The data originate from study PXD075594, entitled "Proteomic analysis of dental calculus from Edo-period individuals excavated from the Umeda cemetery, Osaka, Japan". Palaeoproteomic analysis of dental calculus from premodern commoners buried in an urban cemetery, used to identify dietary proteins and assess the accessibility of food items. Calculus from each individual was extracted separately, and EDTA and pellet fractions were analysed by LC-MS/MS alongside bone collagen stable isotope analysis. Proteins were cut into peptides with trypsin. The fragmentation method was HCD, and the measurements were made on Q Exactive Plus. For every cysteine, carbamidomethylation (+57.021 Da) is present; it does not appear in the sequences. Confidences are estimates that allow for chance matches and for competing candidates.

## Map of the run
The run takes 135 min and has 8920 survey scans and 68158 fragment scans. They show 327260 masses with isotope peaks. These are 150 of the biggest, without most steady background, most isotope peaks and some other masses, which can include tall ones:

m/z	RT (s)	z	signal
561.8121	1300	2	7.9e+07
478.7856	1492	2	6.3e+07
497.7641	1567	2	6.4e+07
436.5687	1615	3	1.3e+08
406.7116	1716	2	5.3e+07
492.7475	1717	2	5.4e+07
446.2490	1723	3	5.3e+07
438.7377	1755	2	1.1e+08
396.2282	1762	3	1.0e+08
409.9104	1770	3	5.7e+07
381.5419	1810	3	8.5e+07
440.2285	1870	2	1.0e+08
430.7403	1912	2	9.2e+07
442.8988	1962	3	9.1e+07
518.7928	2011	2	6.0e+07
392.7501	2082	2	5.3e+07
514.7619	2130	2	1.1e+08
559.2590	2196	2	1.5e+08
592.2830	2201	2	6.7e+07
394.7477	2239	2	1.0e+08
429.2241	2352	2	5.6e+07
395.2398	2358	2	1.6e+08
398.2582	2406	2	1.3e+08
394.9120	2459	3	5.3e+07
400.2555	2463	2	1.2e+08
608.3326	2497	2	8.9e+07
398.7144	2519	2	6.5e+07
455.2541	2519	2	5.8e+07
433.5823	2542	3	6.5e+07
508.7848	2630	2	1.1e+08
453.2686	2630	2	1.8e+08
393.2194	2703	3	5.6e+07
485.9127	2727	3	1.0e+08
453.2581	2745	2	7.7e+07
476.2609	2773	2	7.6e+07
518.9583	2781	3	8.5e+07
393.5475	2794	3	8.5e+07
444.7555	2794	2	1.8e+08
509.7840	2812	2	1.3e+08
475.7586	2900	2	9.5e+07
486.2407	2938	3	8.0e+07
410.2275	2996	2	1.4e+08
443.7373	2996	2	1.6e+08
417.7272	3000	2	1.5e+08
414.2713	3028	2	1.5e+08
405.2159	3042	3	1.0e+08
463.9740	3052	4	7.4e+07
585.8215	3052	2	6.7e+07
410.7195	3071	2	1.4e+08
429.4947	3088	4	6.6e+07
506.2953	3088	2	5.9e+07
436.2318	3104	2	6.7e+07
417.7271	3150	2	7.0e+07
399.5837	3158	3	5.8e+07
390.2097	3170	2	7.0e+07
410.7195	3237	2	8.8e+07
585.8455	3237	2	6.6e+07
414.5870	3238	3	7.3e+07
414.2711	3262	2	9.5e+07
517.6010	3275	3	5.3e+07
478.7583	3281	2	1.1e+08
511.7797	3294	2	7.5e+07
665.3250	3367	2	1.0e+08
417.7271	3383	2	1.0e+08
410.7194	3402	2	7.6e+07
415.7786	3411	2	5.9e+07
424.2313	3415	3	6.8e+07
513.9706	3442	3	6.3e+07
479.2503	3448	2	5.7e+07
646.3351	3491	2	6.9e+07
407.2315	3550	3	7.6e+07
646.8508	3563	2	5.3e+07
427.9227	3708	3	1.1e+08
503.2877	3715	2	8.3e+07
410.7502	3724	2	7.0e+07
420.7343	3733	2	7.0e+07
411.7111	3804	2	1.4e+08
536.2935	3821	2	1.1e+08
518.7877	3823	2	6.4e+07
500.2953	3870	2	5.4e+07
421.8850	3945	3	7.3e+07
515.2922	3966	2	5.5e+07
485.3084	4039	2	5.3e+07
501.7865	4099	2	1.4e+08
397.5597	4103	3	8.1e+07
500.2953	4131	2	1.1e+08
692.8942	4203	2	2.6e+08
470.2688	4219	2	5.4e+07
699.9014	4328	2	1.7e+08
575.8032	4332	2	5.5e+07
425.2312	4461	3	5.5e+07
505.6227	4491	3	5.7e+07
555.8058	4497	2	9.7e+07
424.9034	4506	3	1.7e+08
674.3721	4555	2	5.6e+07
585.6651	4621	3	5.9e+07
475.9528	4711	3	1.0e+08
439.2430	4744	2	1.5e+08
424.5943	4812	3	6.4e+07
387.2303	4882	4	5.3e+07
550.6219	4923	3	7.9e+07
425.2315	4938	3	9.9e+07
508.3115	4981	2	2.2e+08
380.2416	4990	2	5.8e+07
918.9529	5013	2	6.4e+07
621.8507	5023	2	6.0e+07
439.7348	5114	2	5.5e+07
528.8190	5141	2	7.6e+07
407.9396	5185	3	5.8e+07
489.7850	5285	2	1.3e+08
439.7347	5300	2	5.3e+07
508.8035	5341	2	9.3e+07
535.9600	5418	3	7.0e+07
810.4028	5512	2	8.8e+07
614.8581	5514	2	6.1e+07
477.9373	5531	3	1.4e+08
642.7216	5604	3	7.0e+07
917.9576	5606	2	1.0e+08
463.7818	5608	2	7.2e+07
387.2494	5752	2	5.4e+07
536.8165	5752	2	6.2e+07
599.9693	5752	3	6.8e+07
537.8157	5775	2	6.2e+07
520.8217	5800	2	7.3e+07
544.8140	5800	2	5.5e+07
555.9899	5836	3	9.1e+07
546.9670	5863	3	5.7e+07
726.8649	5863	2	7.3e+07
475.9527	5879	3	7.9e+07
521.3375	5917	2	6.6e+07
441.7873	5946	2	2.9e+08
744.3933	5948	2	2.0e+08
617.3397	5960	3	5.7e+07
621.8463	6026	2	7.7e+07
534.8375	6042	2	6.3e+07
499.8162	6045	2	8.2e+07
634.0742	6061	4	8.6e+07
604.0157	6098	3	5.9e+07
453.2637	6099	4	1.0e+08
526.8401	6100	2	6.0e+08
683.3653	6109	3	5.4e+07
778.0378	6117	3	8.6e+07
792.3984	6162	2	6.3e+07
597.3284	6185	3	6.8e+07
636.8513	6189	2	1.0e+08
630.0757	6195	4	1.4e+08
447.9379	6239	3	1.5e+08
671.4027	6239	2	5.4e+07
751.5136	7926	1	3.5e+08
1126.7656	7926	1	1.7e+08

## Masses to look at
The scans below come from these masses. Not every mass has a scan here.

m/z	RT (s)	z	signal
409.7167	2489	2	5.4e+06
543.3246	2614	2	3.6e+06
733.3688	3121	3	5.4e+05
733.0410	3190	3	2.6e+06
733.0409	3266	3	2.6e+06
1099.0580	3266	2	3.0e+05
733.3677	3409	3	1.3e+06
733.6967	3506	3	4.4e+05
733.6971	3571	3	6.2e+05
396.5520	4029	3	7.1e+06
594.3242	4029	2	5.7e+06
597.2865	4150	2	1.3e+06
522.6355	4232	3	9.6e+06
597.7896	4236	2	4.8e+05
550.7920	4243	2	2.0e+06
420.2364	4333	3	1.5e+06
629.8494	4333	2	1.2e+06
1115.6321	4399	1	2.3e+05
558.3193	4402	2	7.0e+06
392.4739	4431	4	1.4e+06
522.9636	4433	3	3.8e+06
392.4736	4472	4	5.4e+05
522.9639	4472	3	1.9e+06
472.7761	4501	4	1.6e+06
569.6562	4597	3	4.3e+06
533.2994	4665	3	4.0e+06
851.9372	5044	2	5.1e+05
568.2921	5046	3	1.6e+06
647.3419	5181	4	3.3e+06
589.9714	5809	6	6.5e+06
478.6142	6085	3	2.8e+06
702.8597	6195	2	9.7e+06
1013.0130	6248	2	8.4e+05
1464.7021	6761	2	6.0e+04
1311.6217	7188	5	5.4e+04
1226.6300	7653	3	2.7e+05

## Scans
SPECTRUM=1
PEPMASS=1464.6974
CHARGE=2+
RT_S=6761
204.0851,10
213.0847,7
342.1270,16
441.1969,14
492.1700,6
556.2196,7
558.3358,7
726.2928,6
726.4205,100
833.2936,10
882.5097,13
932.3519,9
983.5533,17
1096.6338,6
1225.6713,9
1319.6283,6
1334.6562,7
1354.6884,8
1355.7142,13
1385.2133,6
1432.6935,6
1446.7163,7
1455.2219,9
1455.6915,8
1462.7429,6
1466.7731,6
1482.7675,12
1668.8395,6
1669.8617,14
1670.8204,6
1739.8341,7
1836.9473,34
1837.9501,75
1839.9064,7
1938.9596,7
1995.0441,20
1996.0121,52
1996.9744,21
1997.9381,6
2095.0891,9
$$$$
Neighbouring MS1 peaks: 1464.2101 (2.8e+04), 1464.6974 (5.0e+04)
Interpreted peaks: 558.3358: y5 | 726.4205: y7 +PA | 882.5097: y9 +GV | 983.5533: y10 +T | 1096.6338: y11 +L | 1225.6713: y12 +E | 1482.7675: y14 +QE | 1668.8395: y15 +W | 1836.9473: y17 +PA | 1995.0441: y19 +GT | 492.1700: b4 | 833.2936: b7 +PDE | 932.3519: b8 +V | 213.0847: int. DP | 342.1270: int. PDE | 441.1969: int. PDEV | 1837.9501: y17 M+1
Match: DFNDPDEVGTPAWQEELTGVPAAQAIR as its M+2 isotope, high, 90%

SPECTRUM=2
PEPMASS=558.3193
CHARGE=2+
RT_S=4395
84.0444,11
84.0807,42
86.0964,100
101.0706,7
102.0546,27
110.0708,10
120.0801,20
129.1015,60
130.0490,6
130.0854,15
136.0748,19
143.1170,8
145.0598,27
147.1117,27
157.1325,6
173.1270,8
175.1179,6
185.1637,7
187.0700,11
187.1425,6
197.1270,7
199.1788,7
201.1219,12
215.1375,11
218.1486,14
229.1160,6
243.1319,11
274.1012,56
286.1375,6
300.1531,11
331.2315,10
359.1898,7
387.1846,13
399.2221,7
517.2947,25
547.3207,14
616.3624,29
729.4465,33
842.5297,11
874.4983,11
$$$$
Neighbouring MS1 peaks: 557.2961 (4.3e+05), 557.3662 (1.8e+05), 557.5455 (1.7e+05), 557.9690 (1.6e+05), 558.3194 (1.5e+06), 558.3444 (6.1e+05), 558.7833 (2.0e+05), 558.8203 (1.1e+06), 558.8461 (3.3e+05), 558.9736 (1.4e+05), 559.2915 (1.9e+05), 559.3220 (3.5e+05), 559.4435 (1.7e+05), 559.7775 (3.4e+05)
Interpreted peaks: 147.1117: y1 +K | 218.1486: y2 +A | 331.2315: y3 +I | 517.2947: y5 +GE | 616.3624: y6 +V | 729.4465: y7 +L | 842.5297: y8 +I | 145.0598: b2 +SG | 274.1012: b3 +E | 387.1846: b4 +I | 129.1015: y1-H2O | 130.0854: y1-NH3 | 201.1219: y2-NH3 | 359.1898: a4 | 187.0700: int. GE | 215.1375: int. EI-CO | 243.1319: int. EI | 286.1375: int. VGE | 300.1531: int. GEI | 399.2221: int. LVGE | 84.0444: Imm-E-H2O | 84.0807: Imm-K-NH3 | 86.0964: Imm-L/I | 102.0546: Imm-E
Match: SGEILVGEIAK, very high, 99%

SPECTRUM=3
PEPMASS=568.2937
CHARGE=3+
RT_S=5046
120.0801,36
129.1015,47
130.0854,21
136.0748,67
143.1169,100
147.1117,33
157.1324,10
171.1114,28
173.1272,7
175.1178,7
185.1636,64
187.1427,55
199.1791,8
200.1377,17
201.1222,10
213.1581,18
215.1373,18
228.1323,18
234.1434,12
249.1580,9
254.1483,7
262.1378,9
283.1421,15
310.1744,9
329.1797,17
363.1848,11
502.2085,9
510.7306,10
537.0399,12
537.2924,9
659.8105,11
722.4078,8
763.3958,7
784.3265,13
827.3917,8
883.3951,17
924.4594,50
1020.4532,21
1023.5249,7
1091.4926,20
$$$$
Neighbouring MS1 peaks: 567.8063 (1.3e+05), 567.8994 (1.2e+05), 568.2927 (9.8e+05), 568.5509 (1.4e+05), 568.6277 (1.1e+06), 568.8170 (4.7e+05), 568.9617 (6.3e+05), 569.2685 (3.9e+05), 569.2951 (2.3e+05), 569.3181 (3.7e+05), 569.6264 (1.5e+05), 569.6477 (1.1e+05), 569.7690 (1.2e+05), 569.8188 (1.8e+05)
Interpreted peaks: 147.1117: y1 +K | 262.1378: y2 +D | 363.1848: y3 +T | 784.3265: y6 +EYE | 883.3951: y7 +V | 1020.4532: y8 +H | 510.7306: y8++ | 1091.4926: y9 +A | 659.8105: y11++ +NI | 171.1114: b2 +GI | 129.1015: y1-H2O | 130.0854: y1-NH3 | 254.1483: b3-H2O | 143.1169: a2 | 187.1427: int. IT-CO | 200.1377: int. IN-CO | 215.1373: int. IT | 228.1323: int. IN | 329.1797: int. TIN | 136.0748: Imm-Y
Match: GITINIAHVEYETDK, very high, 99%

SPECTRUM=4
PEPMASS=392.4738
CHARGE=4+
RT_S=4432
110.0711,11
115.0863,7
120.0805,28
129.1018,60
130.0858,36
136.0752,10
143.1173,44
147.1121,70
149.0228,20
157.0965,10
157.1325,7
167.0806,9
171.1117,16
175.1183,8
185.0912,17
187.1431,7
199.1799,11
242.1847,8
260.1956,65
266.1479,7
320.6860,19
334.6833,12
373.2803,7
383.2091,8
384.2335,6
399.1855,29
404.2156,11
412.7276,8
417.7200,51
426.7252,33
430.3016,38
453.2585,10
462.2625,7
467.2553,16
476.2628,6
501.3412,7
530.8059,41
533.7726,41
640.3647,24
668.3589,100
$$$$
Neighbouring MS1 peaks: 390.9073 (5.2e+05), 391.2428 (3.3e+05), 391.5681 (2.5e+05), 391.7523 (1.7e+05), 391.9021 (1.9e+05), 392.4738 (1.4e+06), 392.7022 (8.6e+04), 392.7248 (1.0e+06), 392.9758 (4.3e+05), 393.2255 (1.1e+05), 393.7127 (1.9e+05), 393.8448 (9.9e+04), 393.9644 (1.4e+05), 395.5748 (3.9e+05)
Interpreted peaks: 147.1121: y1 +K | 260.1956: y2 +I | 373.2803: y3 +I | 187.1431: y3++ | 430.3016: y4 +G | 501.3412: y5 +A | 384.2335: b4 | 668.3589: b6 +FH | 334.6833: b6++ | 383.2091: b7++ +P | 426.7252: b8++ +S | 476.2628: b9++ +V | 533.7726: b10++ +N[+0.9840] | 129.1018: y1-H2O | 130.0858: y1-NH3 | 242.1847: y2-H2O | 417.7200: b8-H2O++ | 467.2553: b9-H2O++ | 640.3647: a6 | 143.1173: int. GL-CO | 157.0965: int. PS-CO | 167.0806: int. PS-H2O | 171.1117: int. GL | 185.0912: int. PS | 399.1855: int. PSVN[+0.9840] | 110.0711: Imm-H | 120.0805: Imm-F
Match: GGLRFHPSVN[+0.9840]AGIIK, very high, 98%

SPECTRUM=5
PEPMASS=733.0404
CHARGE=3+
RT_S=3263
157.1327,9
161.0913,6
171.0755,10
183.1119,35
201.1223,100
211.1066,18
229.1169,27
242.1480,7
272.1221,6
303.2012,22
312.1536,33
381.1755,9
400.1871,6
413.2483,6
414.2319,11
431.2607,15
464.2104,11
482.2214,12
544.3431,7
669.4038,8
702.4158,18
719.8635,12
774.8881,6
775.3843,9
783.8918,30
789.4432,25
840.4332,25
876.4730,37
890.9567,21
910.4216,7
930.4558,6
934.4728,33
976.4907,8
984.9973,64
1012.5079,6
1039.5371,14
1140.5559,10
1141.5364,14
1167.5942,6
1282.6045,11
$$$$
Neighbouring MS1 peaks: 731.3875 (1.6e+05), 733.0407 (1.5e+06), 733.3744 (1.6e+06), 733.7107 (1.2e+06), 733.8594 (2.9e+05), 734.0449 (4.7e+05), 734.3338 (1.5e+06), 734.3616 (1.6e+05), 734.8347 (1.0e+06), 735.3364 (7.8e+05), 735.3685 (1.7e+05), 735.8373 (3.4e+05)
Interpreted peaks: 303.2012: y3 +GVK | 431.2607: y4 +Q | 544.3431: y5 +I | 702.4158: y7 +GT | 789.4432: y8 +S | 876.4730: y9 +S | 1039.5371: y10 +Y | 1167.5942: y11 +Q | 719.8635: y13++ +RD | 783.8918: y14++ +Q | 840.4332: y15++ +I | 890.9567: y16++ +T | 934.4728: y17++ +S | 984.9973: y18++ +T | 229.1169: b2 +EV | 413.2483: y4-H2O | 414.2319: y4-NH3 | 774.8881: y14-H2O++ | 775.3843: y14-NH3++ | 976.4907: y18-NH3++ | 211.1066: b2-H2O | 312.1536: b3-H2O | 1012.5079: b9-H2O | 1140.5559: b10-H2O | 1141.5364: b10-NH3 | 201.1223: a2 | 242.1480: int. IQ
Match: EVTSTIQRDQYSSGTIQGVK, very high, 99%

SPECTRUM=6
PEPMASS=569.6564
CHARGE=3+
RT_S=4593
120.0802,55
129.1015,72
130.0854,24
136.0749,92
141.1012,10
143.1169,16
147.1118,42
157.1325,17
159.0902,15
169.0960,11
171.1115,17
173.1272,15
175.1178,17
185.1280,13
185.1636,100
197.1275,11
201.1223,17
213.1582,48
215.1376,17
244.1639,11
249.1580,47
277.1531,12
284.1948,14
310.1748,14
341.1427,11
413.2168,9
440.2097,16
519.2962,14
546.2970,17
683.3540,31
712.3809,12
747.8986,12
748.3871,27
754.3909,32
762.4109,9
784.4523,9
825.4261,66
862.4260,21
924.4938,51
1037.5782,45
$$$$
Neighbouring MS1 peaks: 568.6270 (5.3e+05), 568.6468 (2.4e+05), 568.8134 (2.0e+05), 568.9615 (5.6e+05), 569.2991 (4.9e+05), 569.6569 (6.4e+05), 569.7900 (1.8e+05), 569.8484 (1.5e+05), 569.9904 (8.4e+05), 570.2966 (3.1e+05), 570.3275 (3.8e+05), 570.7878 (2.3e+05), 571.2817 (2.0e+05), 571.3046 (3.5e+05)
Interpreted peaks: 175.1178: y1 +R | 546.2970: y5 | 683.3540: y6 +H | 754.3909: y7 +A | 825.4261: y8 +A | 413.2168: y8++ | 924.4938: y9 +V | 1037.5782: y10 +L | 519.2962: y10++ | 712.3809: y14++ | 747.8986: y15++ +A | 213.1582: b2 +VL | 284.1948: b3 +A | 185.1636: a2 | 143.1169: int. VA-CO | 157.1325: int. LA-CO | 171.1115: int. VA | 173.1272: int. TV-CO | 185.1280: int. LA | 201.1223: int. TV
Match: VLAGETVLVAAHGNSLR, very high, 99%

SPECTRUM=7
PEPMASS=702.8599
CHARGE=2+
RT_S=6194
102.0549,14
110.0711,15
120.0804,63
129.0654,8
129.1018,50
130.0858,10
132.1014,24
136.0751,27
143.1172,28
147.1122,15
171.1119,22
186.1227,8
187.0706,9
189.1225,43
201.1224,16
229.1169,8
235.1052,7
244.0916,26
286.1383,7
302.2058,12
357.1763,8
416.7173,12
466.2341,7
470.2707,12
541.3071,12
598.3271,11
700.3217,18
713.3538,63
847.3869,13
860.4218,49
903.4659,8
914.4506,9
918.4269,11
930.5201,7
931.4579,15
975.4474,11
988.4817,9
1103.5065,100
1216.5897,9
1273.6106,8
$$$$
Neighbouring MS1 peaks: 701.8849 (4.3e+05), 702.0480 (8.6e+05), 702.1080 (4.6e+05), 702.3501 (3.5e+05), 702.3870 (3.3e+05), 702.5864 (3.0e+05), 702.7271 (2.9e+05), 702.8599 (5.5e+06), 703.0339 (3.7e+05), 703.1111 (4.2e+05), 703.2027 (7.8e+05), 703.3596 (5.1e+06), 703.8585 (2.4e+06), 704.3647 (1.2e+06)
Interpreted peaks: 132.1014: y1 +L | 189.1225: y2 +G | 302.2058: y3 +L | 470.2707: b4 | 541.3071: b5 +A | 598.3271: b6 +G | 713.3538: b7 +D | 860.4218: b8 +F | 931.4579: b9 +A | 466.2341: b9++ | 988.4817: b10 +G | 1103.5065: b11 +D | 1216.5897: b12 +L | 1273.6106: b13 +G | 171.1119: y2-H2O | 903.4659: a9 | 129.0654: int. AG | 201.1224: int. DL-CO | 229.1169: int. DL | 244.0916: int. AGD | 286.1383: int. GDL | 357.1763: int. AGDL | 102.0549: Imm-E | 120.0804: Imm-F
Match: ARLEAGDFAGDLGL, very high, 99%

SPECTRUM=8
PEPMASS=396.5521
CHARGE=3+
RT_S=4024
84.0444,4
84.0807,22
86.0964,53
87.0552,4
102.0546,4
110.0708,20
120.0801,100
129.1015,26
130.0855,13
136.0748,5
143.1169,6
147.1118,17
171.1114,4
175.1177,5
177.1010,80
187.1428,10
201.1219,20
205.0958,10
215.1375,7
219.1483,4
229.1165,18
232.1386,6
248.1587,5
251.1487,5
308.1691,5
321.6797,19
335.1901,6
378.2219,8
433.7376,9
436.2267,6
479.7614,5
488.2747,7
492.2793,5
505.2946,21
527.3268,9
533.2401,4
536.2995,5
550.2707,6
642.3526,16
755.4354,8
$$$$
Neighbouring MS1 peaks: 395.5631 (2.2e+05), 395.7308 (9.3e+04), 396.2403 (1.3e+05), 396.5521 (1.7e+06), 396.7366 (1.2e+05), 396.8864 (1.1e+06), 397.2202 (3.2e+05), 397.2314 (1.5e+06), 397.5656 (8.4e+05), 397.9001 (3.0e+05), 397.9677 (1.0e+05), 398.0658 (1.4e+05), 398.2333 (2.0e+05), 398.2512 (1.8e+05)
Interpreted peaks: 147.1118: y1 +K | 248.1587: y2 +T | 335.1901: y3 +S | 505.2946: y5 +GL | 642.3526: y6 +H | 321.6797: y6++ | 755.4354: y7 +L | 378.2219: y7++ | 492.2793: y9++ +VE | 205.0958: b2 +GF | 129.1015: y1-H2O | 130.0855: y1-NH3 | 433.7376: y8-H2O++ | 177.1010: a2 | 143.1169: int. GL-CO | 171.1114: int. GL | 201.1219: int. LS | 229.1165: int. VE | 251.1487: int. LH | 308.1691: int. LHG | 84.0444: Imm-E-H2O | 84.0807: Imm-K-NH3 | 86.0964: Imm-L/I | 102.0546: Imm-E | 110.0708: Imm-H | 120.0801: Imm-F
Match: GFVELHGLSTK, very high, 99%

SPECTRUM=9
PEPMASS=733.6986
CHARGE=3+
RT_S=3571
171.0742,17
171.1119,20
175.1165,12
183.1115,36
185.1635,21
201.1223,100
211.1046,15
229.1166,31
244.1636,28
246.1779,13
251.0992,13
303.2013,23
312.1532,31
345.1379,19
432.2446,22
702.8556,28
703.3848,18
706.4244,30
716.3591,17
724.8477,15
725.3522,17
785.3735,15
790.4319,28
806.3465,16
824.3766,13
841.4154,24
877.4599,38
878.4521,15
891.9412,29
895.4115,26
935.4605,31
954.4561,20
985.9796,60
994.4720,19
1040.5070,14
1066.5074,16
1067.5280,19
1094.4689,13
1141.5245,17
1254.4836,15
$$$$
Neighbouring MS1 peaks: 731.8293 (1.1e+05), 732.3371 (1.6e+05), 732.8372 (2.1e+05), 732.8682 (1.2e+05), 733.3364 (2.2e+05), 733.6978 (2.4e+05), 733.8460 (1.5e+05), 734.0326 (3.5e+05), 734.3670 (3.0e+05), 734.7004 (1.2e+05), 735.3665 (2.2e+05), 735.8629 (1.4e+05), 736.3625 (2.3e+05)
Relative to scan 5, the neutral mass is about 1.97 Da heavier. Shared peaks include that scan's b2 and y3. Moved by the same mass, divided by the ion's charge: that scan's y15++ to 841.4154, y16++ to 891.9412, y17++ to 935.4605, y18++ to 985.9796.
Interpreted peaks: 246.1779: y2 +VK | 303.2013: y3 +G | 432.2446: y4 +Q[+0.9840] | 703.3848: y7 +GTI | 790.4319: y8 +S | 877.4599: y9 +S | 1040.5070: y10 +Y | 841.4154: y15++ | 891.9412: y16++ +T | 935.4605: y17++ +S | 985.9796: y18++ +T | 229.1166: b2 +EV | 211.1046: b2-H2O | 312.1532: b3-H2O | 1141.5245: b10-H2O | 201.1223: a2 | 251.0992: int. YS
Match: EVTSTIQ[+0.9840]RDQYSSGTIQ[+0.9840]GVK, low, 60%; or EVTSTIQRDQ[+0.9840]YSSGTIQ[+0.9840]GVK, low, 40%
The site of the modification is ambiguous.

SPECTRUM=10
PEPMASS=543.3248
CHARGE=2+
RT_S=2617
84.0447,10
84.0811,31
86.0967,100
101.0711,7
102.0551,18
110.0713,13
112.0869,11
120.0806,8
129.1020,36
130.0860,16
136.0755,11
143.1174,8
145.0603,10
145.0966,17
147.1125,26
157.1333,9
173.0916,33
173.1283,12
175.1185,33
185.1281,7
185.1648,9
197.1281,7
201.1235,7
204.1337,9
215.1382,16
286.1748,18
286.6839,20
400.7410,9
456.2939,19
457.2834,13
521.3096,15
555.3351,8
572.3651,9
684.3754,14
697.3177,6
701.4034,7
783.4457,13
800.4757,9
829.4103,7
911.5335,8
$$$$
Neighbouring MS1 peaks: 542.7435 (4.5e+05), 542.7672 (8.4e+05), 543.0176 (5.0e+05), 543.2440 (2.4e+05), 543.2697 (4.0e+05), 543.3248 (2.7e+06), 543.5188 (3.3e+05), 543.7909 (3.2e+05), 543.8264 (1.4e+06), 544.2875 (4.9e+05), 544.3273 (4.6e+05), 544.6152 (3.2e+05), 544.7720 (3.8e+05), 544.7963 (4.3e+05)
Interpreted peaks: 175.1185: y1 +R | 572.3651: y5 | 286.6839: y5++ | 701.4034: y6 +E | 800.4757: y7 +V | 400.7410: y7++ | 457.2834: y8++ +I | 173.0916: b2 +TA | 286.1748: b3 +I | 911.5335: b9 | 555.3351: y5-NH3 | 684.3754: y6-NH3 | 783.4457: y7-NH3 | 145.0966: a2 | 157.1333: int. AI-CO | 185.1281: int. AI | 84.0447: Imm-E-H2O | 86.0967: Imm-L/I | 102.0551: Imm-E | 112.0869: Imm-R-NH3
Match: TAIVEGLARR, very high, 99%

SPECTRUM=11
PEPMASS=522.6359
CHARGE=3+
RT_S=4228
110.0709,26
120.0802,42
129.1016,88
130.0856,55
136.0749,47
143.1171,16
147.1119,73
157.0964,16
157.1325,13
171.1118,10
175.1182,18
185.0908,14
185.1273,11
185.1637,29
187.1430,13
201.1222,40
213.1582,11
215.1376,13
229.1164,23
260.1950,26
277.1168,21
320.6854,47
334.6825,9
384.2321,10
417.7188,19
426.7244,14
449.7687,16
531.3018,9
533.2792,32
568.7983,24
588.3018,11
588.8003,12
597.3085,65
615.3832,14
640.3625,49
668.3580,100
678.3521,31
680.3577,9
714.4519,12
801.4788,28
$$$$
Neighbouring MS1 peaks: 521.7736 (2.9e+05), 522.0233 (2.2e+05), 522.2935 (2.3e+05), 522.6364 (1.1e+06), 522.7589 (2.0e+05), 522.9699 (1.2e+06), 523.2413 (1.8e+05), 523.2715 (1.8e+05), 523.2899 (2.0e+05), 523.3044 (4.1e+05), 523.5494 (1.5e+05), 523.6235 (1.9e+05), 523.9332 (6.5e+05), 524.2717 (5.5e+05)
Compared with scan 4, the neutral mass is about 0.98 Da lighter. The peaks in common include scan 4's b4, b6, b6++, b8++, y1, y2 and y3++. Moved by the same mass, divided by the ion's charge: scan 4's b10++ to 533.2792.
Interpreted peaks: 147.1119: y1 +K | 260.1950: y2 +I | 187.1430: y3++ +I | 615.3832: y6 +NAG | 714.4519: y7 +V | 801.4788: y8 +S | 449.7687: y9++ +P | 384.2321: b4 | 531.3018: b5 +F | 668.3580: b6 +H | 334.6825: b6++ | 426.7244: b8++ +PS | 533.2792: b10++ +VN | 568.7983: b11++ +A | 597.3085: b12++ +G | 129.1016: y1-H2O | 130.0856: y1-NH3 | 417.7188: b8-H2O++ | 588.3018: b12-H2O++ | 588.8003: b12-NH3++ | 640.3625: a6 | 143.1171: int. GL-CO | 157.0964: int. PS-CO | 171.1118: int. GL | 185.0908: int. PS | 110.0709: Imm-H | 120.0802: Imm-F
Match: GGLRFHPSVNAGIIK, very high, 99%

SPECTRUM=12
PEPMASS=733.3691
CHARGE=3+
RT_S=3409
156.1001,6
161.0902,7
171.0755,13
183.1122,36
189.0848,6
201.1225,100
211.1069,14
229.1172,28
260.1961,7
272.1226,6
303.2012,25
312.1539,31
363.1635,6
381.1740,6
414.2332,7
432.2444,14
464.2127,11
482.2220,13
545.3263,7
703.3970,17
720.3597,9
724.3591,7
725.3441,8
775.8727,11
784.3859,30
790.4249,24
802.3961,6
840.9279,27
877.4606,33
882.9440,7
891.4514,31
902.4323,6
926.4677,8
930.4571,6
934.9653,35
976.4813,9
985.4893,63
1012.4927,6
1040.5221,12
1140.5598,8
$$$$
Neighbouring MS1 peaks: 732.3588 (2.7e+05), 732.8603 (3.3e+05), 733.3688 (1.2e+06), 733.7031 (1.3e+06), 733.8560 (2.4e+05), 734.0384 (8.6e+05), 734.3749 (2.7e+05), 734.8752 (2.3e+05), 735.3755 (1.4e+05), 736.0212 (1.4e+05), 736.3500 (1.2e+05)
Against scan 5, this peptide measures about 0.99 Da heavier. The peaks in common include scan 5's b2 and y3. Moved by the same mass: scan 5's y4 to 432.2444, y5 to 545.3263, y7 to 703.3970, y8 to 790.4249, y9 to 877.4606.
Interpreted peaks: 303.2012: y3 +GVK | 432.2444: y4 +Q[+0.9840] | 545.3263: y5 +I | 703.3970: y7 +GT | 790.4249: y8 +S | 877.4606: y9 +S | 1040.5221: y10 +Y | 720.3597: y13++ +RDQ | 784.3859: y14++ +Q | 840.9279: y15++ +I | 891.4514: y16++ +T | 934.9653: y17++ +S | 985.4893: y18++ +T | 229.1172: b2 +EV | 414.2332: y4-H2O | 775.8727: y14-NH3++ | 882.9440: y16-NH3++ | 976.4813: y18-H2O++ | 211.1069: b2-H2O | 312.1539: b3-H2O | 1012.4927: b9-H2O | 1140.5598: b10-H2O | 201.1225: a2 | 161.0902: int. TS-CO | 171.0755: int. TS-H2O | 189.0848: int. TS
Match: EVTSTIQRDQYSSGTIQ[+0.9840]GVK, very high, 99%

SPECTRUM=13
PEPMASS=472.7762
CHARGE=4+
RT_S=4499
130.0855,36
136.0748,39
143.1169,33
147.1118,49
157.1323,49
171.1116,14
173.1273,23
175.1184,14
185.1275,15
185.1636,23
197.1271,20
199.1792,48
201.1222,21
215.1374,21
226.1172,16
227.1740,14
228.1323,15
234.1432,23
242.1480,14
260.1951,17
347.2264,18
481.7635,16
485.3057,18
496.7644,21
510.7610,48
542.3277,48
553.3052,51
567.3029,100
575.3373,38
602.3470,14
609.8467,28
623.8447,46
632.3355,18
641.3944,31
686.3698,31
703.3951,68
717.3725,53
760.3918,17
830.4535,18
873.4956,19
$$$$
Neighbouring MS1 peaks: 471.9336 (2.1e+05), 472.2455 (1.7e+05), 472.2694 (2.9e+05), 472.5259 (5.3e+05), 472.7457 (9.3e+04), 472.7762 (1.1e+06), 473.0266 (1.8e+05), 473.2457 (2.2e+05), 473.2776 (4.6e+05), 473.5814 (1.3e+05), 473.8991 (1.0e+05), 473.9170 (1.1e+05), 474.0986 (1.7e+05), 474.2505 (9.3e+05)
Interpreted peaks: 147.1118: y1 +K | 260.1951: y2 +L | 485.3057: y4 +PQ | 542.3277: y5 +G | 641.3944: y6 +V | 510.7610: b9++ | 567.3029: b10++ +I | 623.8447: b11++ +I | 130.0855: y1-NH3 | 136.0748: Imm-Y
Match: RVDYSGRSVIIVGPQLK as its M+1 isotope, high, 90%

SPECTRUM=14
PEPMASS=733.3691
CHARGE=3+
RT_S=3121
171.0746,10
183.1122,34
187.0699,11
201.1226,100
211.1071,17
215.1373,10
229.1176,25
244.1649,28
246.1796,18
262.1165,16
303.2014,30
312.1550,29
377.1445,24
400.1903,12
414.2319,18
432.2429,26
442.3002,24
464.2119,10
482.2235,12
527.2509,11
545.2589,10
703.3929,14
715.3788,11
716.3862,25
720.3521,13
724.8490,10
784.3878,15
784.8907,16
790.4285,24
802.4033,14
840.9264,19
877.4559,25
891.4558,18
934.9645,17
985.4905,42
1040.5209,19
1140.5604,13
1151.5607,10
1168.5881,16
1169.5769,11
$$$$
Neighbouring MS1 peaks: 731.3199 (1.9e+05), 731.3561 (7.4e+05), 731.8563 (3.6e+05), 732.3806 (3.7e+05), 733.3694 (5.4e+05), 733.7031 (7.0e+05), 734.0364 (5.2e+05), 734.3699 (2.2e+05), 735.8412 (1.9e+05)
Same precursor as scan 12, but 5 min earlier. The peaks in common include that scan's y9, y10, y13++, y14++, y15++, y16++, y17++ and y18++.
Interpreted peaks: 246.1796: y2 +VK | 303.2014: y3 +G | 432.2429: y4 +Q[+0.9840] | 703.3929: y7 +GTI | 790.4285: y8 +S | 877.4559: y9 +S | 1040.5209: y10 +Y | 1168.5881: y11 +Q | 720.3521: y13++ +RD | 784.3878: y14++ +Q | 840.9264: y15++ +I | 891.4558: y16++ +T | 934.9645: y17++ +S | 985.4905: y18++ +T | 229.1176: b2 +EV | 414.2319: y4-H2O | 1151.5607: y11-NH3 | 211.1071: b2-H2O | 312.1550: b3-H2O | 1140.5604: b10-H2O | 201.1226: a2 | 187.0699: int. Q[+0.9840]G | 215.1373: int. TI | 400.1903: int. QRD | 784.8907: y14++ M+1
Match: EVTSTIQRDQYSSGTIQ[+0.9840]GVK, very high, 99%

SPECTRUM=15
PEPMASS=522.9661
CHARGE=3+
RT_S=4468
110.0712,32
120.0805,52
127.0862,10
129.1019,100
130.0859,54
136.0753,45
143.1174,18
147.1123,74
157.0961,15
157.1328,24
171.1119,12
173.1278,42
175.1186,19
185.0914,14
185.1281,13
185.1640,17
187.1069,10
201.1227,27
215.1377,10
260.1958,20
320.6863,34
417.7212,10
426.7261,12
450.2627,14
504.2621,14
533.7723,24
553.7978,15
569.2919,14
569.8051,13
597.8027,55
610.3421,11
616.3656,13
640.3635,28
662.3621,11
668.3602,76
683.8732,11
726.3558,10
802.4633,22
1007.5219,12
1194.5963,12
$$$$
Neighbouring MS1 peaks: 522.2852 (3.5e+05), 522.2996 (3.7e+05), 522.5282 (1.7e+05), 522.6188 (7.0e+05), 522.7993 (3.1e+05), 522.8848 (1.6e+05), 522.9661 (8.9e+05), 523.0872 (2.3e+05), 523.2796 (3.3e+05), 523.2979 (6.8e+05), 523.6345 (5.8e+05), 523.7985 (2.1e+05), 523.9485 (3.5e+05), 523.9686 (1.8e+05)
The same neutral mass as scan 4, at another charge. Shared peaks include that scan's b6, b8++, b10++, y1 and y2.
Interpreted peaks: 147.1123: y1 +K | 260.1958: y2 +I | 616.3656: y6 | 802.4633: y8 +SV | 450.2627: y9++ +P | 668.3602: b6 | 426.7261: b8++ +PS | 533.7723: b10++ +VN[+0.9840] | 569.2919: b11++ +A | 1194.5963: b12 +G | 597.8027: b12++ | 129.1019: y1-H2O | 130.0859: y1-NH3 | 417.7212: b8-H2O++ | 640.3635: a6 | 143.1174: int. GL-CO | 157.0961: int. PS-CO | 171.1119: int. GL | 185.0914: int. PS | 187.1069: int. SV | 110.0712: Imm-H | 120.0805: Imm-F
Match: GGLRFHPSVN[+0.9840]AGIIK, high, 90%

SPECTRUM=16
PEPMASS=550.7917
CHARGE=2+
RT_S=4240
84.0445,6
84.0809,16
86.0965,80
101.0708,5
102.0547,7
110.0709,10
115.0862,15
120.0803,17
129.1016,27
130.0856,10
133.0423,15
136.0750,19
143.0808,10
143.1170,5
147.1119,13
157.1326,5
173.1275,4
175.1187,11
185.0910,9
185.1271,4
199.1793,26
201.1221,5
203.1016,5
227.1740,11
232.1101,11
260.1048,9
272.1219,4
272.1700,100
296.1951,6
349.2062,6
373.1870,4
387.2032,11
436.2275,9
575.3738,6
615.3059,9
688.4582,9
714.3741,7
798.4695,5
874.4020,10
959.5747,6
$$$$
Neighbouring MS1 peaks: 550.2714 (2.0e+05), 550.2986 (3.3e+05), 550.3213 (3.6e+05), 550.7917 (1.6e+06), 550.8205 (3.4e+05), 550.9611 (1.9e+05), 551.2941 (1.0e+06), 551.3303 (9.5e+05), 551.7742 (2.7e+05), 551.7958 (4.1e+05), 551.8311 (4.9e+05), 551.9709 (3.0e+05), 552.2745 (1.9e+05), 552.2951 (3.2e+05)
Interpreted peaks: 175.1187: y1 +R | 272.1700: y2 +P | 615.3059: y5 +IDD | 874.4020: y7 +CV | 227.1740: b2 +LL | 387.2032: b3 +C | 714.3741: b6 +VID | 199.1793: a2 | 232.1101: int. CV-CO | 260.1048: int. CV | 373.1870: int. LCV | 86.0965: Imm-L/I | 133.0423: Imm-C(cam)
Match: LLCVIDDPR, very high, 99%

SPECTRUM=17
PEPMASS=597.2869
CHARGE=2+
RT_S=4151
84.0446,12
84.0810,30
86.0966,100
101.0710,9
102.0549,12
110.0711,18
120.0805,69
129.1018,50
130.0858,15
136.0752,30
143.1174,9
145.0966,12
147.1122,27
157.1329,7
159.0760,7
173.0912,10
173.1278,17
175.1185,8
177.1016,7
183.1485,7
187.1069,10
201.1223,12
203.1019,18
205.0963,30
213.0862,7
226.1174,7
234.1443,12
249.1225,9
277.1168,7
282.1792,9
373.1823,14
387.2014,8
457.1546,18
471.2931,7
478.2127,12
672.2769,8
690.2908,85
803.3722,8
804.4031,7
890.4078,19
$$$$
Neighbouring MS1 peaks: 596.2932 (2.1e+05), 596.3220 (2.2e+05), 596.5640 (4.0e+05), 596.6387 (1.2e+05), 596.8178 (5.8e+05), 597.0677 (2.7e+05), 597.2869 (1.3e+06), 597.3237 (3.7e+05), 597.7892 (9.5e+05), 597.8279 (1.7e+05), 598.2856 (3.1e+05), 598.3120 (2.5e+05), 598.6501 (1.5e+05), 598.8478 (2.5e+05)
Interpreted peaks: 147.1122: y1 +K | 234.1443: y2 +S | 478.2127: y4 +ED | 690.2908: y6 +PD | 803.3722: y7 +I | 890.4078: y8 +S | 205.0963: b2 +FG | 129.1018: y1-H2O | 130.0858: y1-NH3 | 672.2769: y6-H2O | 373.1823: b4-H2O | 177.1016: a2 | 173.1278: int. SI-CO | 187.1069: int. VS | 201.1223: int. SI | 213.0862: int. PD | 457.1546: int. PDED | 84.0446: Imm-E-H2O | 84.0810: Imm-K-NH3 | 86.0966: Imm-L/I | 102.0549: Imm-E | 120.0805: Imm-F
Match: FGVSIPDEDSK, very high, 99%

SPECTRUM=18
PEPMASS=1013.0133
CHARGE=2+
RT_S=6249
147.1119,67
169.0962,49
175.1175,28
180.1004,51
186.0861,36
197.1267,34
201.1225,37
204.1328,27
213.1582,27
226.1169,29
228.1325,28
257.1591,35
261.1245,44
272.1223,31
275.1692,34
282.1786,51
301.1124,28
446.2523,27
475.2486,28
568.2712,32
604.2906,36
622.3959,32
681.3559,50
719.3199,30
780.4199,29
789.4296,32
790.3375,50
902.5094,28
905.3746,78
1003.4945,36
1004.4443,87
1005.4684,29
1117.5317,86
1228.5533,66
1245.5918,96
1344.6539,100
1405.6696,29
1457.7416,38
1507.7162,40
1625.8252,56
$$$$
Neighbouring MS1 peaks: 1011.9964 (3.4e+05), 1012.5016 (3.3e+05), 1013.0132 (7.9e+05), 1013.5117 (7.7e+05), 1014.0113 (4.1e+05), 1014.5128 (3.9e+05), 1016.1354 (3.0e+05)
Interpreted peaks: 147.1119: y1 +K | 204.1328: y2 +G | 275.1692: y3 +A | 475.2486: y5 +AE | 604.2906: y6 +E | 719.3199: y7 +D | 905.3746: y9 +N[+0.9840]A | 1004.4443: y10 +V | 1117.5317: y11 +L | 1245.5918: y12 +Q | 1344.6539: y13 +V | 1457.7416: y14 +L | 1625.8252: y16 +PA | 186.0861: b3 +GAG | 568.2712: b7 | 681.3559: b8 +L | 780.4199: b9 +V | 257.1591: y3-H2O | 1228.5533: y12-NH3 | 169.0962: int. PA | 213.1582: int. LV | 228.1325: int. VQ | 272.1223: int. GVD | 282.1786: int. PAL
Match: GAGVDPALVQLVN[+0.9840]ADEAEAGK, high, 95%

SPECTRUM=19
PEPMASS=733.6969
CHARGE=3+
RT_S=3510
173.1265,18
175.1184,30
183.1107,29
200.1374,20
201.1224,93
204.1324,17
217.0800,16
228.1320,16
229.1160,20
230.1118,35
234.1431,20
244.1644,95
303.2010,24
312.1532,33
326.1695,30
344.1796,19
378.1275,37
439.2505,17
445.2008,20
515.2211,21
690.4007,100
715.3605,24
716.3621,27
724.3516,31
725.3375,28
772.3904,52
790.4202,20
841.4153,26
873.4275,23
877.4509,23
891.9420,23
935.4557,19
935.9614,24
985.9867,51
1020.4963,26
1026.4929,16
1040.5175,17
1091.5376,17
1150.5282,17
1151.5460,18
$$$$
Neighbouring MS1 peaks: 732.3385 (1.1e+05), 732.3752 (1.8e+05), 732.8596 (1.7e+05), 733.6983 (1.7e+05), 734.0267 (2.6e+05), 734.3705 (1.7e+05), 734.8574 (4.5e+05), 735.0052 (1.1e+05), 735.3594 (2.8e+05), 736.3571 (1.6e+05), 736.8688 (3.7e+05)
Relative to scan 12, the neutral mass is about 0.98 Da heavier. Recurring here: scan 12's b2, y3, y8, y9 and y10. Moved by the same mass, divided by the ion's charge: scan 12's y15++ to 841.4153, y16++ to 891.9420, y17++ to 935.4557, y18++ to 985.9867.
Interpreted peaks: 303.2010: y3 +GVK | 790.4202: y8 | 877.4509: y9 +S | 1040.5175: y10 +Y | 841.4153: y15++ | 891.9420: y16++ +T | 935.4557: y17++ +S | 985.9867: y18++ +T | 229.1160: b2 +EV | 1151.5460: y11-NH3 | 1026.4929: y19-H2O++ | 312.1532: b3-H2O | 201.1224: a2 | 326.1695: int. TIQ[+0.9840]-H2O | 344.1796: int. TIQ[+0.9840] | 935.9614: y17++ M+1
Match: EVTSTIQ[+0.9840]RDQYSSGTIQ[+0.9840]GVK, low, 55%; or EVTSTIQRDQ[+0.9840]YSSGTIQ[+0.9840]GVK, very low, 35%
The site of the modification is ambiguous.

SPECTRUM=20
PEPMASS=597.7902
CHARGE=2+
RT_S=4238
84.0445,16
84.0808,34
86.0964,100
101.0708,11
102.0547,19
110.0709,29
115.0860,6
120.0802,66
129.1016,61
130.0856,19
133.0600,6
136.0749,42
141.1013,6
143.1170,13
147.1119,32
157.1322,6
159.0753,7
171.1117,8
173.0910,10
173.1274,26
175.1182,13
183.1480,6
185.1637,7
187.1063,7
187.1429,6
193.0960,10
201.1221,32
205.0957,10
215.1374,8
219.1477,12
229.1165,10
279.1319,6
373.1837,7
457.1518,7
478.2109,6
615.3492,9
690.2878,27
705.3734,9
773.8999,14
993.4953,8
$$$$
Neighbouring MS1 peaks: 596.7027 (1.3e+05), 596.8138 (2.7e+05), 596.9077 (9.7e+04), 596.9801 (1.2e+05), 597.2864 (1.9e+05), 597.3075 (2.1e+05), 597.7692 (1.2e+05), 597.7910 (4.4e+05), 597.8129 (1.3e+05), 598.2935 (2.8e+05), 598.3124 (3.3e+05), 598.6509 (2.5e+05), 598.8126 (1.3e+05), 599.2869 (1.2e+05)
Interpreted peaks: 147.1119: y1 +K | 478.2109: y4 +EDS | 690.2878: y6 +PD | 205.0957: b2 +FG | 129.1016: y1-H2O | 130.0856: y1-NH3 | 373.1837: b4-H2O | 84.0445: Imm-E-H2O | 84.0808: Imm-K-NH3 | 86.0964: Imm-L/I | 102.0547: Imm-E | 120.0802: Imm-F
Match: FGVSIPDEDSK as its M+1 isotope, moderate, 65%

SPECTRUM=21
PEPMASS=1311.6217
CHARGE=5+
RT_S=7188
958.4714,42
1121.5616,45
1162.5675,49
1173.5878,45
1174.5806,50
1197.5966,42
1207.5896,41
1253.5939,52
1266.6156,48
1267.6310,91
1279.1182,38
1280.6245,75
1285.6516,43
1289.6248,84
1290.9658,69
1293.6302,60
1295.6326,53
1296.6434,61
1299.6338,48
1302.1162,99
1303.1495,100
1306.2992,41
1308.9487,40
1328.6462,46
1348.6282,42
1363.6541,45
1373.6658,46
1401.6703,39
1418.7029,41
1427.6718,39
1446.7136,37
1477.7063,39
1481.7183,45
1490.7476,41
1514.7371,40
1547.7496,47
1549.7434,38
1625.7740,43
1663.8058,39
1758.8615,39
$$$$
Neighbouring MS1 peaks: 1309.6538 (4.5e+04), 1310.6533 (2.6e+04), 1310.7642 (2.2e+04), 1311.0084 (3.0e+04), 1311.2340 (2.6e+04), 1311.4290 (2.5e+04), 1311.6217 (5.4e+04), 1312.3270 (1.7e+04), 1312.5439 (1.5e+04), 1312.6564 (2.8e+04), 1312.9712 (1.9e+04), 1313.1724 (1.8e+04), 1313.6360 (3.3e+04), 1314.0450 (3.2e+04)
Interpreted peaks: -
Match: unknown

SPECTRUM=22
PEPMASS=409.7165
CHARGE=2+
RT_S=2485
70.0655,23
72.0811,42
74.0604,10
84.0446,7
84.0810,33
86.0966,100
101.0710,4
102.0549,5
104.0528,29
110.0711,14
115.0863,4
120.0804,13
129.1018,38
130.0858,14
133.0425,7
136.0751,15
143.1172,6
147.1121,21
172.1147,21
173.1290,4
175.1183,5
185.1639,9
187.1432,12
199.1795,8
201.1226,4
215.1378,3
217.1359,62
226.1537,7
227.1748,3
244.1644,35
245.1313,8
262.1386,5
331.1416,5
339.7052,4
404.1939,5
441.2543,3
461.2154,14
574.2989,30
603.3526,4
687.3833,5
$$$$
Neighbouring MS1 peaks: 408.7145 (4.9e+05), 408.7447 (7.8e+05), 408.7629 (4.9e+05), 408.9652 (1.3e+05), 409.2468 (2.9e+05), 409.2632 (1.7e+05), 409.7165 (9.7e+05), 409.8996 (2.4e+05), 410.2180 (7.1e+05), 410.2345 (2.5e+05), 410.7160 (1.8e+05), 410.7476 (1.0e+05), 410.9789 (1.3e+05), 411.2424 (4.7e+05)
Interpreted peaks: 147.1121: y1 +K | 244.1644: y2 +P | 404.1939: y3 +C | 461.2154: y4 +G | 574.2989: y5 +I | 687.3833: y6 +I | 245.1313: b2 +MI | 129.1018: y1-H2O | 130.0858: y1-NH3 | 226.1537: y2-H2O | 217.1359: a2 | 199.1795: int. II-CO | 227.1748: int. II | 331.1416: int. IGC | 70.0655: Imm-P | 84.0810: Imm-K-NH3 | 86.0966: Imm-L/I | 104.0528: Imm-M | 133.0425: Imm-C(cam)
Match: MIIGCPK, high, 95%

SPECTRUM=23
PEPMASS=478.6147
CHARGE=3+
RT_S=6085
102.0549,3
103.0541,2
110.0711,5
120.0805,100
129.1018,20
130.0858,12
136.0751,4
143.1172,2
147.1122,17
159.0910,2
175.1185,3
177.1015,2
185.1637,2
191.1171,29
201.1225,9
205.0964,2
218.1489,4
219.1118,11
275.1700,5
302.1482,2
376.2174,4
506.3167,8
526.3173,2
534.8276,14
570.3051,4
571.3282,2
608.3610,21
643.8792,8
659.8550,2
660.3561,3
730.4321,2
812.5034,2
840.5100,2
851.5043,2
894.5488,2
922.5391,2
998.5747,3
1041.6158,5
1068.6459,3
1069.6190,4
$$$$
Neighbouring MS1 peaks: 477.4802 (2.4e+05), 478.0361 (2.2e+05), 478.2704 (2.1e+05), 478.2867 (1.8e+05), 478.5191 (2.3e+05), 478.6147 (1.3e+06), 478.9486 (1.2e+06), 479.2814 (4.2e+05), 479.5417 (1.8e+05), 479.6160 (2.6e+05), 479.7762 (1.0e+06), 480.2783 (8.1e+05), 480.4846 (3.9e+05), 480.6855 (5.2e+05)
Interpreted peaks: 147.1122: y1 +K | 218.1489: y2 +A | 275.1700: y3 +G | 376.2174: y4 +T | 506.3167: y10++ | 1068.6459: y11 +G | 534.8276: y11++ | 608.3610: y12++ +F | 643.8792: y13++ +A | 219.1118: b2 +FA | 129.1018: y1-H2O | 130.0858: y1-NH3 | 201.1225: y2-NH3 | 526.3173: y11-NH3++ | 571.3282: b11-H2O++ | 191.1171: a2 | 177.1015: int. FG-CO | 205.0964: int. FG | 302.1482: int. FGP | 120.0805: Imm-F
Match: FAFGPLRVGLTGAK, very high, 99%

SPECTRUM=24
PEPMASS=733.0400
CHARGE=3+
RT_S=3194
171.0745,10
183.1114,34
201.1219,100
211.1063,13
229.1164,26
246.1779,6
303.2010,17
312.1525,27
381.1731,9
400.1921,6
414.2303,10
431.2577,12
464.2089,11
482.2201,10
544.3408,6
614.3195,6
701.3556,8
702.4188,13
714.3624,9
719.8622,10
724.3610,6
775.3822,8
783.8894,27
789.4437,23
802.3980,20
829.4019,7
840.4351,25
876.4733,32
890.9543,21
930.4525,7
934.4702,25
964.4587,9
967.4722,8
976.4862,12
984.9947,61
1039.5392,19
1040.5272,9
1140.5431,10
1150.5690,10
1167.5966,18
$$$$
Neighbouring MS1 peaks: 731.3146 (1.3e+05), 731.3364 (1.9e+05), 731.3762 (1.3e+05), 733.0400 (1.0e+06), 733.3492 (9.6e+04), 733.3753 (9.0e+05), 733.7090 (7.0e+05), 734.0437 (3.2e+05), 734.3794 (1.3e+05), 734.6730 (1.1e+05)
The same precursor as scan 5. Recurring here: that scan's y10, y11, y13++, y14++, y15++, y16++, y17++ and y18++.
Interpreted peaks: 246.1779: y2 +VK | 303.2010: y3 +G | 431.2577: y4 +Q | 544.3408: y5 +I | 702.4188: y7 +GT | 789.4437: y8 +S | 876.4733: y9 +S | 1039.5392: y10 +Y | 1167.5966: y11 +Q | 719.8622: y13++ +RD | 783.8894: y14++ +Q | 840.4351: y15++ +I | 890.9543: y16++ +T | 934.4702: y17++ +S | 984.9947: y18++ +T | 229.1164: b2 +EV | 414.2303: y4-NH3 | 1150.5690: y11-NH3 | 775.3822: y14-NH3++ | 976.4862: y18-NH3++ | 211.1063: b2-H2O | 312.1525: b3-H2O | 1140.5431: b10-H2O | 201.1219: a2 | 400.1921: int. QRD
Match: EVTSTIQRDQYSSGTIQGVK, very high, 99%

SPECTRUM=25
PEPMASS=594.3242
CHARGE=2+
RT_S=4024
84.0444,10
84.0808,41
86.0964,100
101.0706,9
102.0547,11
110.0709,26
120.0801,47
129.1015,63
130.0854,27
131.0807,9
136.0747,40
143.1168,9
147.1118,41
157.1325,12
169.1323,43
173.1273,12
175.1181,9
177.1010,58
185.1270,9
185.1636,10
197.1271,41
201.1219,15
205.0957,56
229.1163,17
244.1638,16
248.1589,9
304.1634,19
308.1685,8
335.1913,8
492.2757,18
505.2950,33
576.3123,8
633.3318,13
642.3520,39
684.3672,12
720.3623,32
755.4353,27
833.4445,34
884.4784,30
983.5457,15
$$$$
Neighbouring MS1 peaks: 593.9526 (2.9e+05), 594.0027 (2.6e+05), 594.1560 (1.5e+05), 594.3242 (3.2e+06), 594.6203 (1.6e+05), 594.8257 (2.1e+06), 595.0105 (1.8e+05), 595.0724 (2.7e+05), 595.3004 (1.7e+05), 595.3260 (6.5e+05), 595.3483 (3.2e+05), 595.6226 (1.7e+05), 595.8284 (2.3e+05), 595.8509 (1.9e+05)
Same neutral mass as scan 8, in a different charge state and at about the same time. Shared peaks include scan 8's b2, y1, y2, y3, y5, y6, y7 and y9++.
Interpreted peaks: 147.1118: y1 +K | 248.1589: y2 +T | 335.1913: y3 +S | 505.2950: y5 +GL | 642.3520: y6 +H | 755.4353: y7 +L | 884.4784: y8 +E | 983.5457: y9 +V | 492.2757: y9++ | 205.0957: b2 +GF | 304.1634: b3 +V | 129.1015: y1-H2O | 130.0854: y1-NH3 | 177.1010: a2 | 173.1273: int. LS-CO | 201.1219: int. LS | 229.1163: int. VE | 308.1685: int. LHG | 84.0444: Imm-E-H2O | 84.0808: Imm-K-NH3 | 86.0964: Imm-L/I | 102.0547: Imm-E | 110.0709: Imm-H | 120.0801: Imm-F
Match: GFVELHGLSTK, very high, 99%

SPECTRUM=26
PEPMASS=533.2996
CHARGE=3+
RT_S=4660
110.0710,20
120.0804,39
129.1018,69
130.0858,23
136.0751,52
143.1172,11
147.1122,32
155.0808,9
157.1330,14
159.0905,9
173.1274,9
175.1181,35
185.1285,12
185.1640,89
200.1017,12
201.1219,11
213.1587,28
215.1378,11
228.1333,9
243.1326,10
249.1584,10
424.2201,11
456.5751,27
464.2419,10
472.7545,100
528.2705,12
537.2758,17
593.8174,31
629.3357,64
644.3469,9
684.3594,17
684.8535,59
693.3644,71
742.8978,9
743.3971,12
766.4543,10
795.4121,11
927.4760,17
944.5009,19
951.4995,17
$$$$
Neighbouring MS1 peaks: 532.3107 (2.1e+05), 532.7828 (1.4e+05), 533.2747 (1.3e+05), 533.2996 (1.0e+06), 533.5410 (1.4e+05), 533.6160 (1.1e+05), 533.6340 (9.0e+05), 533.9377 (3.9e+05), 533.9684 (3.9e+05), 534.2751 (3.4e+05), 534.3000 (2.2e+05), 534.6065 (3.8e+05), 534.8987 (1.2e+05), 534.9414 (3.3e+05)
Interpreted peaks: 175.1181: y1 +R | 944.5009: y8 | 472.7545: y8++ | 537.2758: y9++ +E | 593.8174: y10++ +L | 629.3357: y11++ +A | 693.3644: y12++ +Q | 742.8978: y13++ +V | 213.1587: b2 +LV | 644.3469: y6-NH3 | 927.4760: y8-NH3 | 464.2419: y8-NH3++ | 528.2705: y9-H2O++ | 684.3594: y12-H2O++ | 684.8535: y12-NH3++ | 185.1640: a2 | 157.1330: int. AL-CO | 185.1285: int. AL | 200.1017: int. QA | 215.1378: int. LE-CO | 228.1333: int. VQ | 243.1326: int. LE | 159.0905: Imm-W | 743.3971: y13++ M+1
Match: LVQALEPWTGSAR[+14.0157]R, moderate, 80%

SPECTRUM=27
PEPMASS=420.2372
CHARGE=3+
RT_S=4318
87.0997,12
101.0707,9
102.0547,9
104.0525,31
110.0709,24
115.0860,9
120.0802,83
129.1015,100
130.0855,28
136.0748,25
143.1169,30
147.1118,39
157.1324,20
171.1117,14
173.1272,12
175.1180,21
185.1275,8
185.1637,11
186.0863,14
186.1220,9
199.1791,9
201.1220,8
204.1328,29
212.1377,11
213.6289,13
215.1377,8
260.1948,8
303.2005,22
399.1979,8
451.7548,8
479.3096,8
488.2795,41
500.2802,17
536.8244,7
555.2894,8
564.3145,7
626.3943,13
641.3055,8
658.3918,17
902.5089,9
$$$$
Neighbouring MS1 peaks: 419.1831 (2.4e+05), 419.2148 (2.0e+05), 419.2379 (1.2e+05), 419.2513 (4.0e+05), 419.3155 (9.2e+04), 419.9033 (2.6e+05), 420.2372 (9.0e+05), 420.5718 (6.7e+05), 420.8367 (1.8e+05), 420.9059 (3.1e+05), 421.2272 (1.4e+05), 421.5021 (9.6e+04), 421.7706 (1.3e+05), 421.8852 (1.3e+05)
Interpreted peaks: 147.1118: y1 +K | 204.1328: y2 +G | 303.2005: y3 +V | 488.2795: y5 +GQ | 902.5089: y9 | 451.7548: y9++ | 500.2802: y10++ +P | 129.1015: y1-H2O | 130.0855: y1-NH3 | 186.1220: y2-H2O | 641.3055: b6-NH3 | 143.1169: int. GI-CO | 171.1117: int. GI | 186.0863: int. GQ | 399.1979: int. PPFG | 101.0707: Imm-Q | 104.0525: Imm-M | 120.0802: Imm-F
Match: MKPPFGIGQVGK, very high, 99%

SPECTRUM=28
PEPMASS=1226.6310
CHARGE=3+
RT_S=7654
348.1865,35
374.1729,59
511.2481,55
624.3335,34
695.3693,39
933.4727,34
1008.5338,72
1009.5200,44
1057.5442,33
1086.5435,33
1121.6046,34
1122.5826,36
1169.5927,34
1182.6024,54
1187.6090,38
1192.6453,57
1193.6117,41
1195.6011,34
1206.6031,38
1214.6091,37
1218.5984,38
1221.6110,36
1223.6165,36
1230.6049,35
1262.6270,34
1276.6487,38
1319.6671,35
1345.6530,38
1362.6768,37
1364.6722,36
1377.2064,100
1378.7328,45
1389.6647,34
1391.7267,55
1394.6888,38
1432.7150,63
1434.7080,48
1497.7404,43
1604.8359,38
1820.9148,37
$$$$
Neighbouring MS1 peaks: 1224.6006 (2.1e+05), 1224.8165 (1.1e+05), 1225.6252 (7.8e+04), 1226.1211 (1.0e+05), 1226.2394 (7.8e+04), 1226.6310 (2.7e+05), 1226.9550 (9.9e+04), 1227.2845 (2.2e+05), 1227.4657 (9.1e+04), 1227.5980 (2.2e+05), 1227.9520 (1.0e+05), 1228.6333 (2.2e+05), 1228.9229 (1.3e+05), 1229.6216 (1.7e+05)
Interpreted peaks: 348.1865: y3 +SNK | 511.2481: y4 +Y | 624.3335: y5 +I | 695.3693: y6 +A | 1008.5338: y9 +AEL | 1121.6046: y10 +I | 1192.6453: y11 +A | 1391.7267: y13 +AQ | 1604.8359: y16 +GGV | 1820.9148: y18 +SE | 1086.5435: y21++ +HDV | 1377.2064: y28++ | 374.1729: b3 +LME | 1276.6487: b11 | 1434.7080: b13 +SA | 1319.6671: y27-H2O++ | 1432.7150: y29-NH3++ | 1345.6530: b12-H2O
Match: LMEFFQQPGVVSAAHDVSEGGVAQAIAELAIYSNK as its M+1 isotope, high, 90%

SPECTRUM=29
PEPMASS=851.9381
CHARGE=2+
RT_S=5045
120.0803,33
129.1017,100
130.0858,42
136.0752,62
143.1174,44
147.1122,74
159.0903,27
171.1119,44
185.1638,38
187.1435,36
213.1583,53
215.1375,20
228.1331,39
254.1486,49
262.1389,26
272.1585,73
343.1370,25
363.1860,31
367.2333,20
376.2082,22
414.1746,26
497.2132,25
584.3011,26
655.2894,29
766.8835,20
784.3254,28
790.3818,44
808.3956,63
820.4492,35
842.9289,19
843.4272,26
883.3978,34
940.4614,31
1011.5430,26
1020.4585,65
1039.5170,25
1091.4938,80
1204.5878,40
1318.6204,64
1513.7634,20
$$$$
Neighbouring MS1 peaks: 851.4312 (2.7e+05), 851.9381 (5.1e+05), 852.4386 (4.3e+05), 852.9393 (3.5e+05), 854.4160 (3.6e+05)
The same neutral mass as scan 3, at another charge and at about the same time. Recurring here: that scan's b2, y1, y2, y3, y6, y7, y8 and y9.
Interpreted peaks: 147.1122: y1 +K | 262.1389: y2 +D | 363.1860: y3 +T | 655.2894: y5 +YE | 784.3254: y6 +E | 883.3978: y7 +V | 1020.4585: y8 +H | 1091.4938: y9 +A | 1204.5878: y10 +I | 1318.6204: y11 +N | 766.8835: y13++ +TI | 171.1119: b2 +GI | 272.1585: b3 +T | 129.1017: y1-H2O | 130.0858: y1-NH3 | 254.1486: b3-H2O | 367.2333: b4-H2O | 143.1174: a2 | 842.9289: parent-H2O++ | 187.1435: int. IT-CO | 215.1375: int. IT | 228.1331: int. IN | 136.0752: Imm-Y | 843.4272: parent-H2O++ M+1
Match: GITINIAHVEYETDK, very high, 99%

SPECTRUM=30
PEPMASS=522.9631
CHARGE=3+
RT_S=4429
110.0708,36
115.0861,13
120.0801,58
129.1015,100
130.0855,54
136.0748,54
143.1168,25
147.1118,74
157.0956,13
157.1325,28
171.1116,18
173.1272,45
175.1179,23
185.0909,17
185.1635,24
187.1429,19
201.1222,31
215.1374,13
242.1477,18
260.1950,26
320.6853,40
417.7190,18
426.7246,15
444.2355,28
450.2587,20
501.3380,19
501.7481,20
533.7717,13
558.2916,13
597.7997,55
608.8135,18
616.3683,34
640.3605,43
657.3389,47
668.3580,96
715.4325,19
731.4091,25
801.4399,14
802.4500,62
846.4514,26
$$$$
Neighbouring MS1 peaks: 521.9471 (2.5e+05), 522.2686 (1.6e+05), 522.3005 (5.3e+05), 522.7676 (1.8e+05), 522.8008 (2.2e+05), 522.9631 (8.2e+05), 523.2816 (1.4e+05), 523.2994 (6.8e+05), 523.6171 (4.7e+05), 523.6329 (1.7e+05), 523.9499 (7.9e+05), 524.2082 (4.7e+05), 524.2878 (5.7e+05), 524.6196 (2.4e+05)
The same neutral mass as scan 4, in a different charge state and at about the same time. Recurring here: that scan's b6, b8++, b10++, y1, y2, y3++ and y5.
Interpreted peaks: 147.1118: y1 +K | 260.1950: y2 +I | 187.1429: y3++ +I | 501.3380: y5 +AG | 616.3683: y6 +N[+0.9840] | 715.4325: y7 +V | 450.2587: y9++ +PS | 668.3580: b6 | 426.7246: b8++ +PS | 533.7717: b10++ +VN[+0.9840] | 597.7997: b12++ +AG | 129.1015: y1-H2O | 130.0855: y1-NH3 | 417.7190: b8-H2O++ | 640.3605: a6 | 143.1168: int. GL-CO | 157.0956: int. PS-CO | 171.1116: int. GL | 185.0909: int. PS | 242.1477: int. AGI | 110.0708: Imm-H | 120.0801: Imm-F
Match: GGLRFHPSVN[+0.9840]AGIIK, very high, 99%

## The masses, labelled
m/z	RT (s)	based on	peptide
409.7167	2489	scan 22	MIIGCPK
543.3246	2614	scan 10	TAIVEGLARR
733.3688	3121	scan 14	EVTSTIQRDQYSSGTIQ[+0.9840]GVK
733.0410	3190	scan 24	EVTSTIQRDQYSSGTIQGVK
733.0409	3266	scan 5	EVTSTIQRDQYSSGTIQGVK
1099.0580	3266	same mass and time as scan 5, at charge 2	EVTSTIQRDQYSSGTIQGVK
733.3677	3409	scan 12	EVTSTIQRDQYSSGTIQ[+0.9840]GVK
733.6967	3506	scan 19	EVTSTIQ[+0.9840]RDQYSSGTIQ[+0.9840]GVK (site uncertain)
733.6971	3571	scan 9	EVTSTIQ[+0.9840]RDQYSSGTIQ[+0.9840]GVK (site uncertain)
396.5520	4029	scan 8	GFVELHGLSTK
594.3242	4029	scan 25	GFVELHGLSTK
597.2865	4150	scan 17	FGVSIPDEDSK
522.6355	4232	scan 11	GGLRFHPSVNAGIIK
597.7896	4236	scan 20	FGVSIPDEDSK as its M+1 isotope (uncertain)
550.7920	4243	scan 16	LLCVIDDPR
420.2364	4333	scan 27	MKPPFGIGQVGK
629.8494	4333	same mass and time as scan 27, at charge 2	MKPPFGIGQVGK
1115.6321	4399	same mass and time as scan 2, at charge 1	SGEILVGEIAK
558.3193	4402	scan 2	SGEILVGEIAK
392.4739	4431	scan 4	GGLRFHPSVN[+0.9840]AGIIK
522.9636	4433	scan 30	GGLRFHPSVN[+0.9840]AGIIK
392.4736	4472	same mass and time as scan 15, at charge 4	GGLRFHPSVN[+0.9840]AGIIK
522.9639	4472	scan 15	GGLRFHPSVN[+0.9840]AGIIK
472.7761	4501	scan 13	RVDYSGRSVIIVGPQLK as its M+1 isotope
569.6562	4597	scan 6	VLAGETVLVAAHGNSLR
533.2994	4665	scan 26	LVQALEPWTGSAR[+14.0157]R (uncertain)
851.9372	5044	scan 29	GITINIAHVEYETDK
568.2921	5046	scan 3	GITINIAHVEYETDK
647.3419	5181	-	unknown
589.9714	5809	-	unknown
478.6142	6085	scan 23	FAFGPLRVGLTGAK
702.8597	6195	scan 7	ARLEAGDFAGDLGL
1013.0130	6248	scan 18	GAGVDPALVQLVN[+0.9840]ADEAEAGK
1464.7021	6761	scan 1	DFNDPDEVGTPAWQEELTGVPAAQAIR as its M+2 isotope
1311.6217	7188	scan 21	unknown
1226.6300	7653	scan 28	LMEFFQQPGVVSAAHDVSEGGVAQAIAELAIYSNK as its M+1 isotope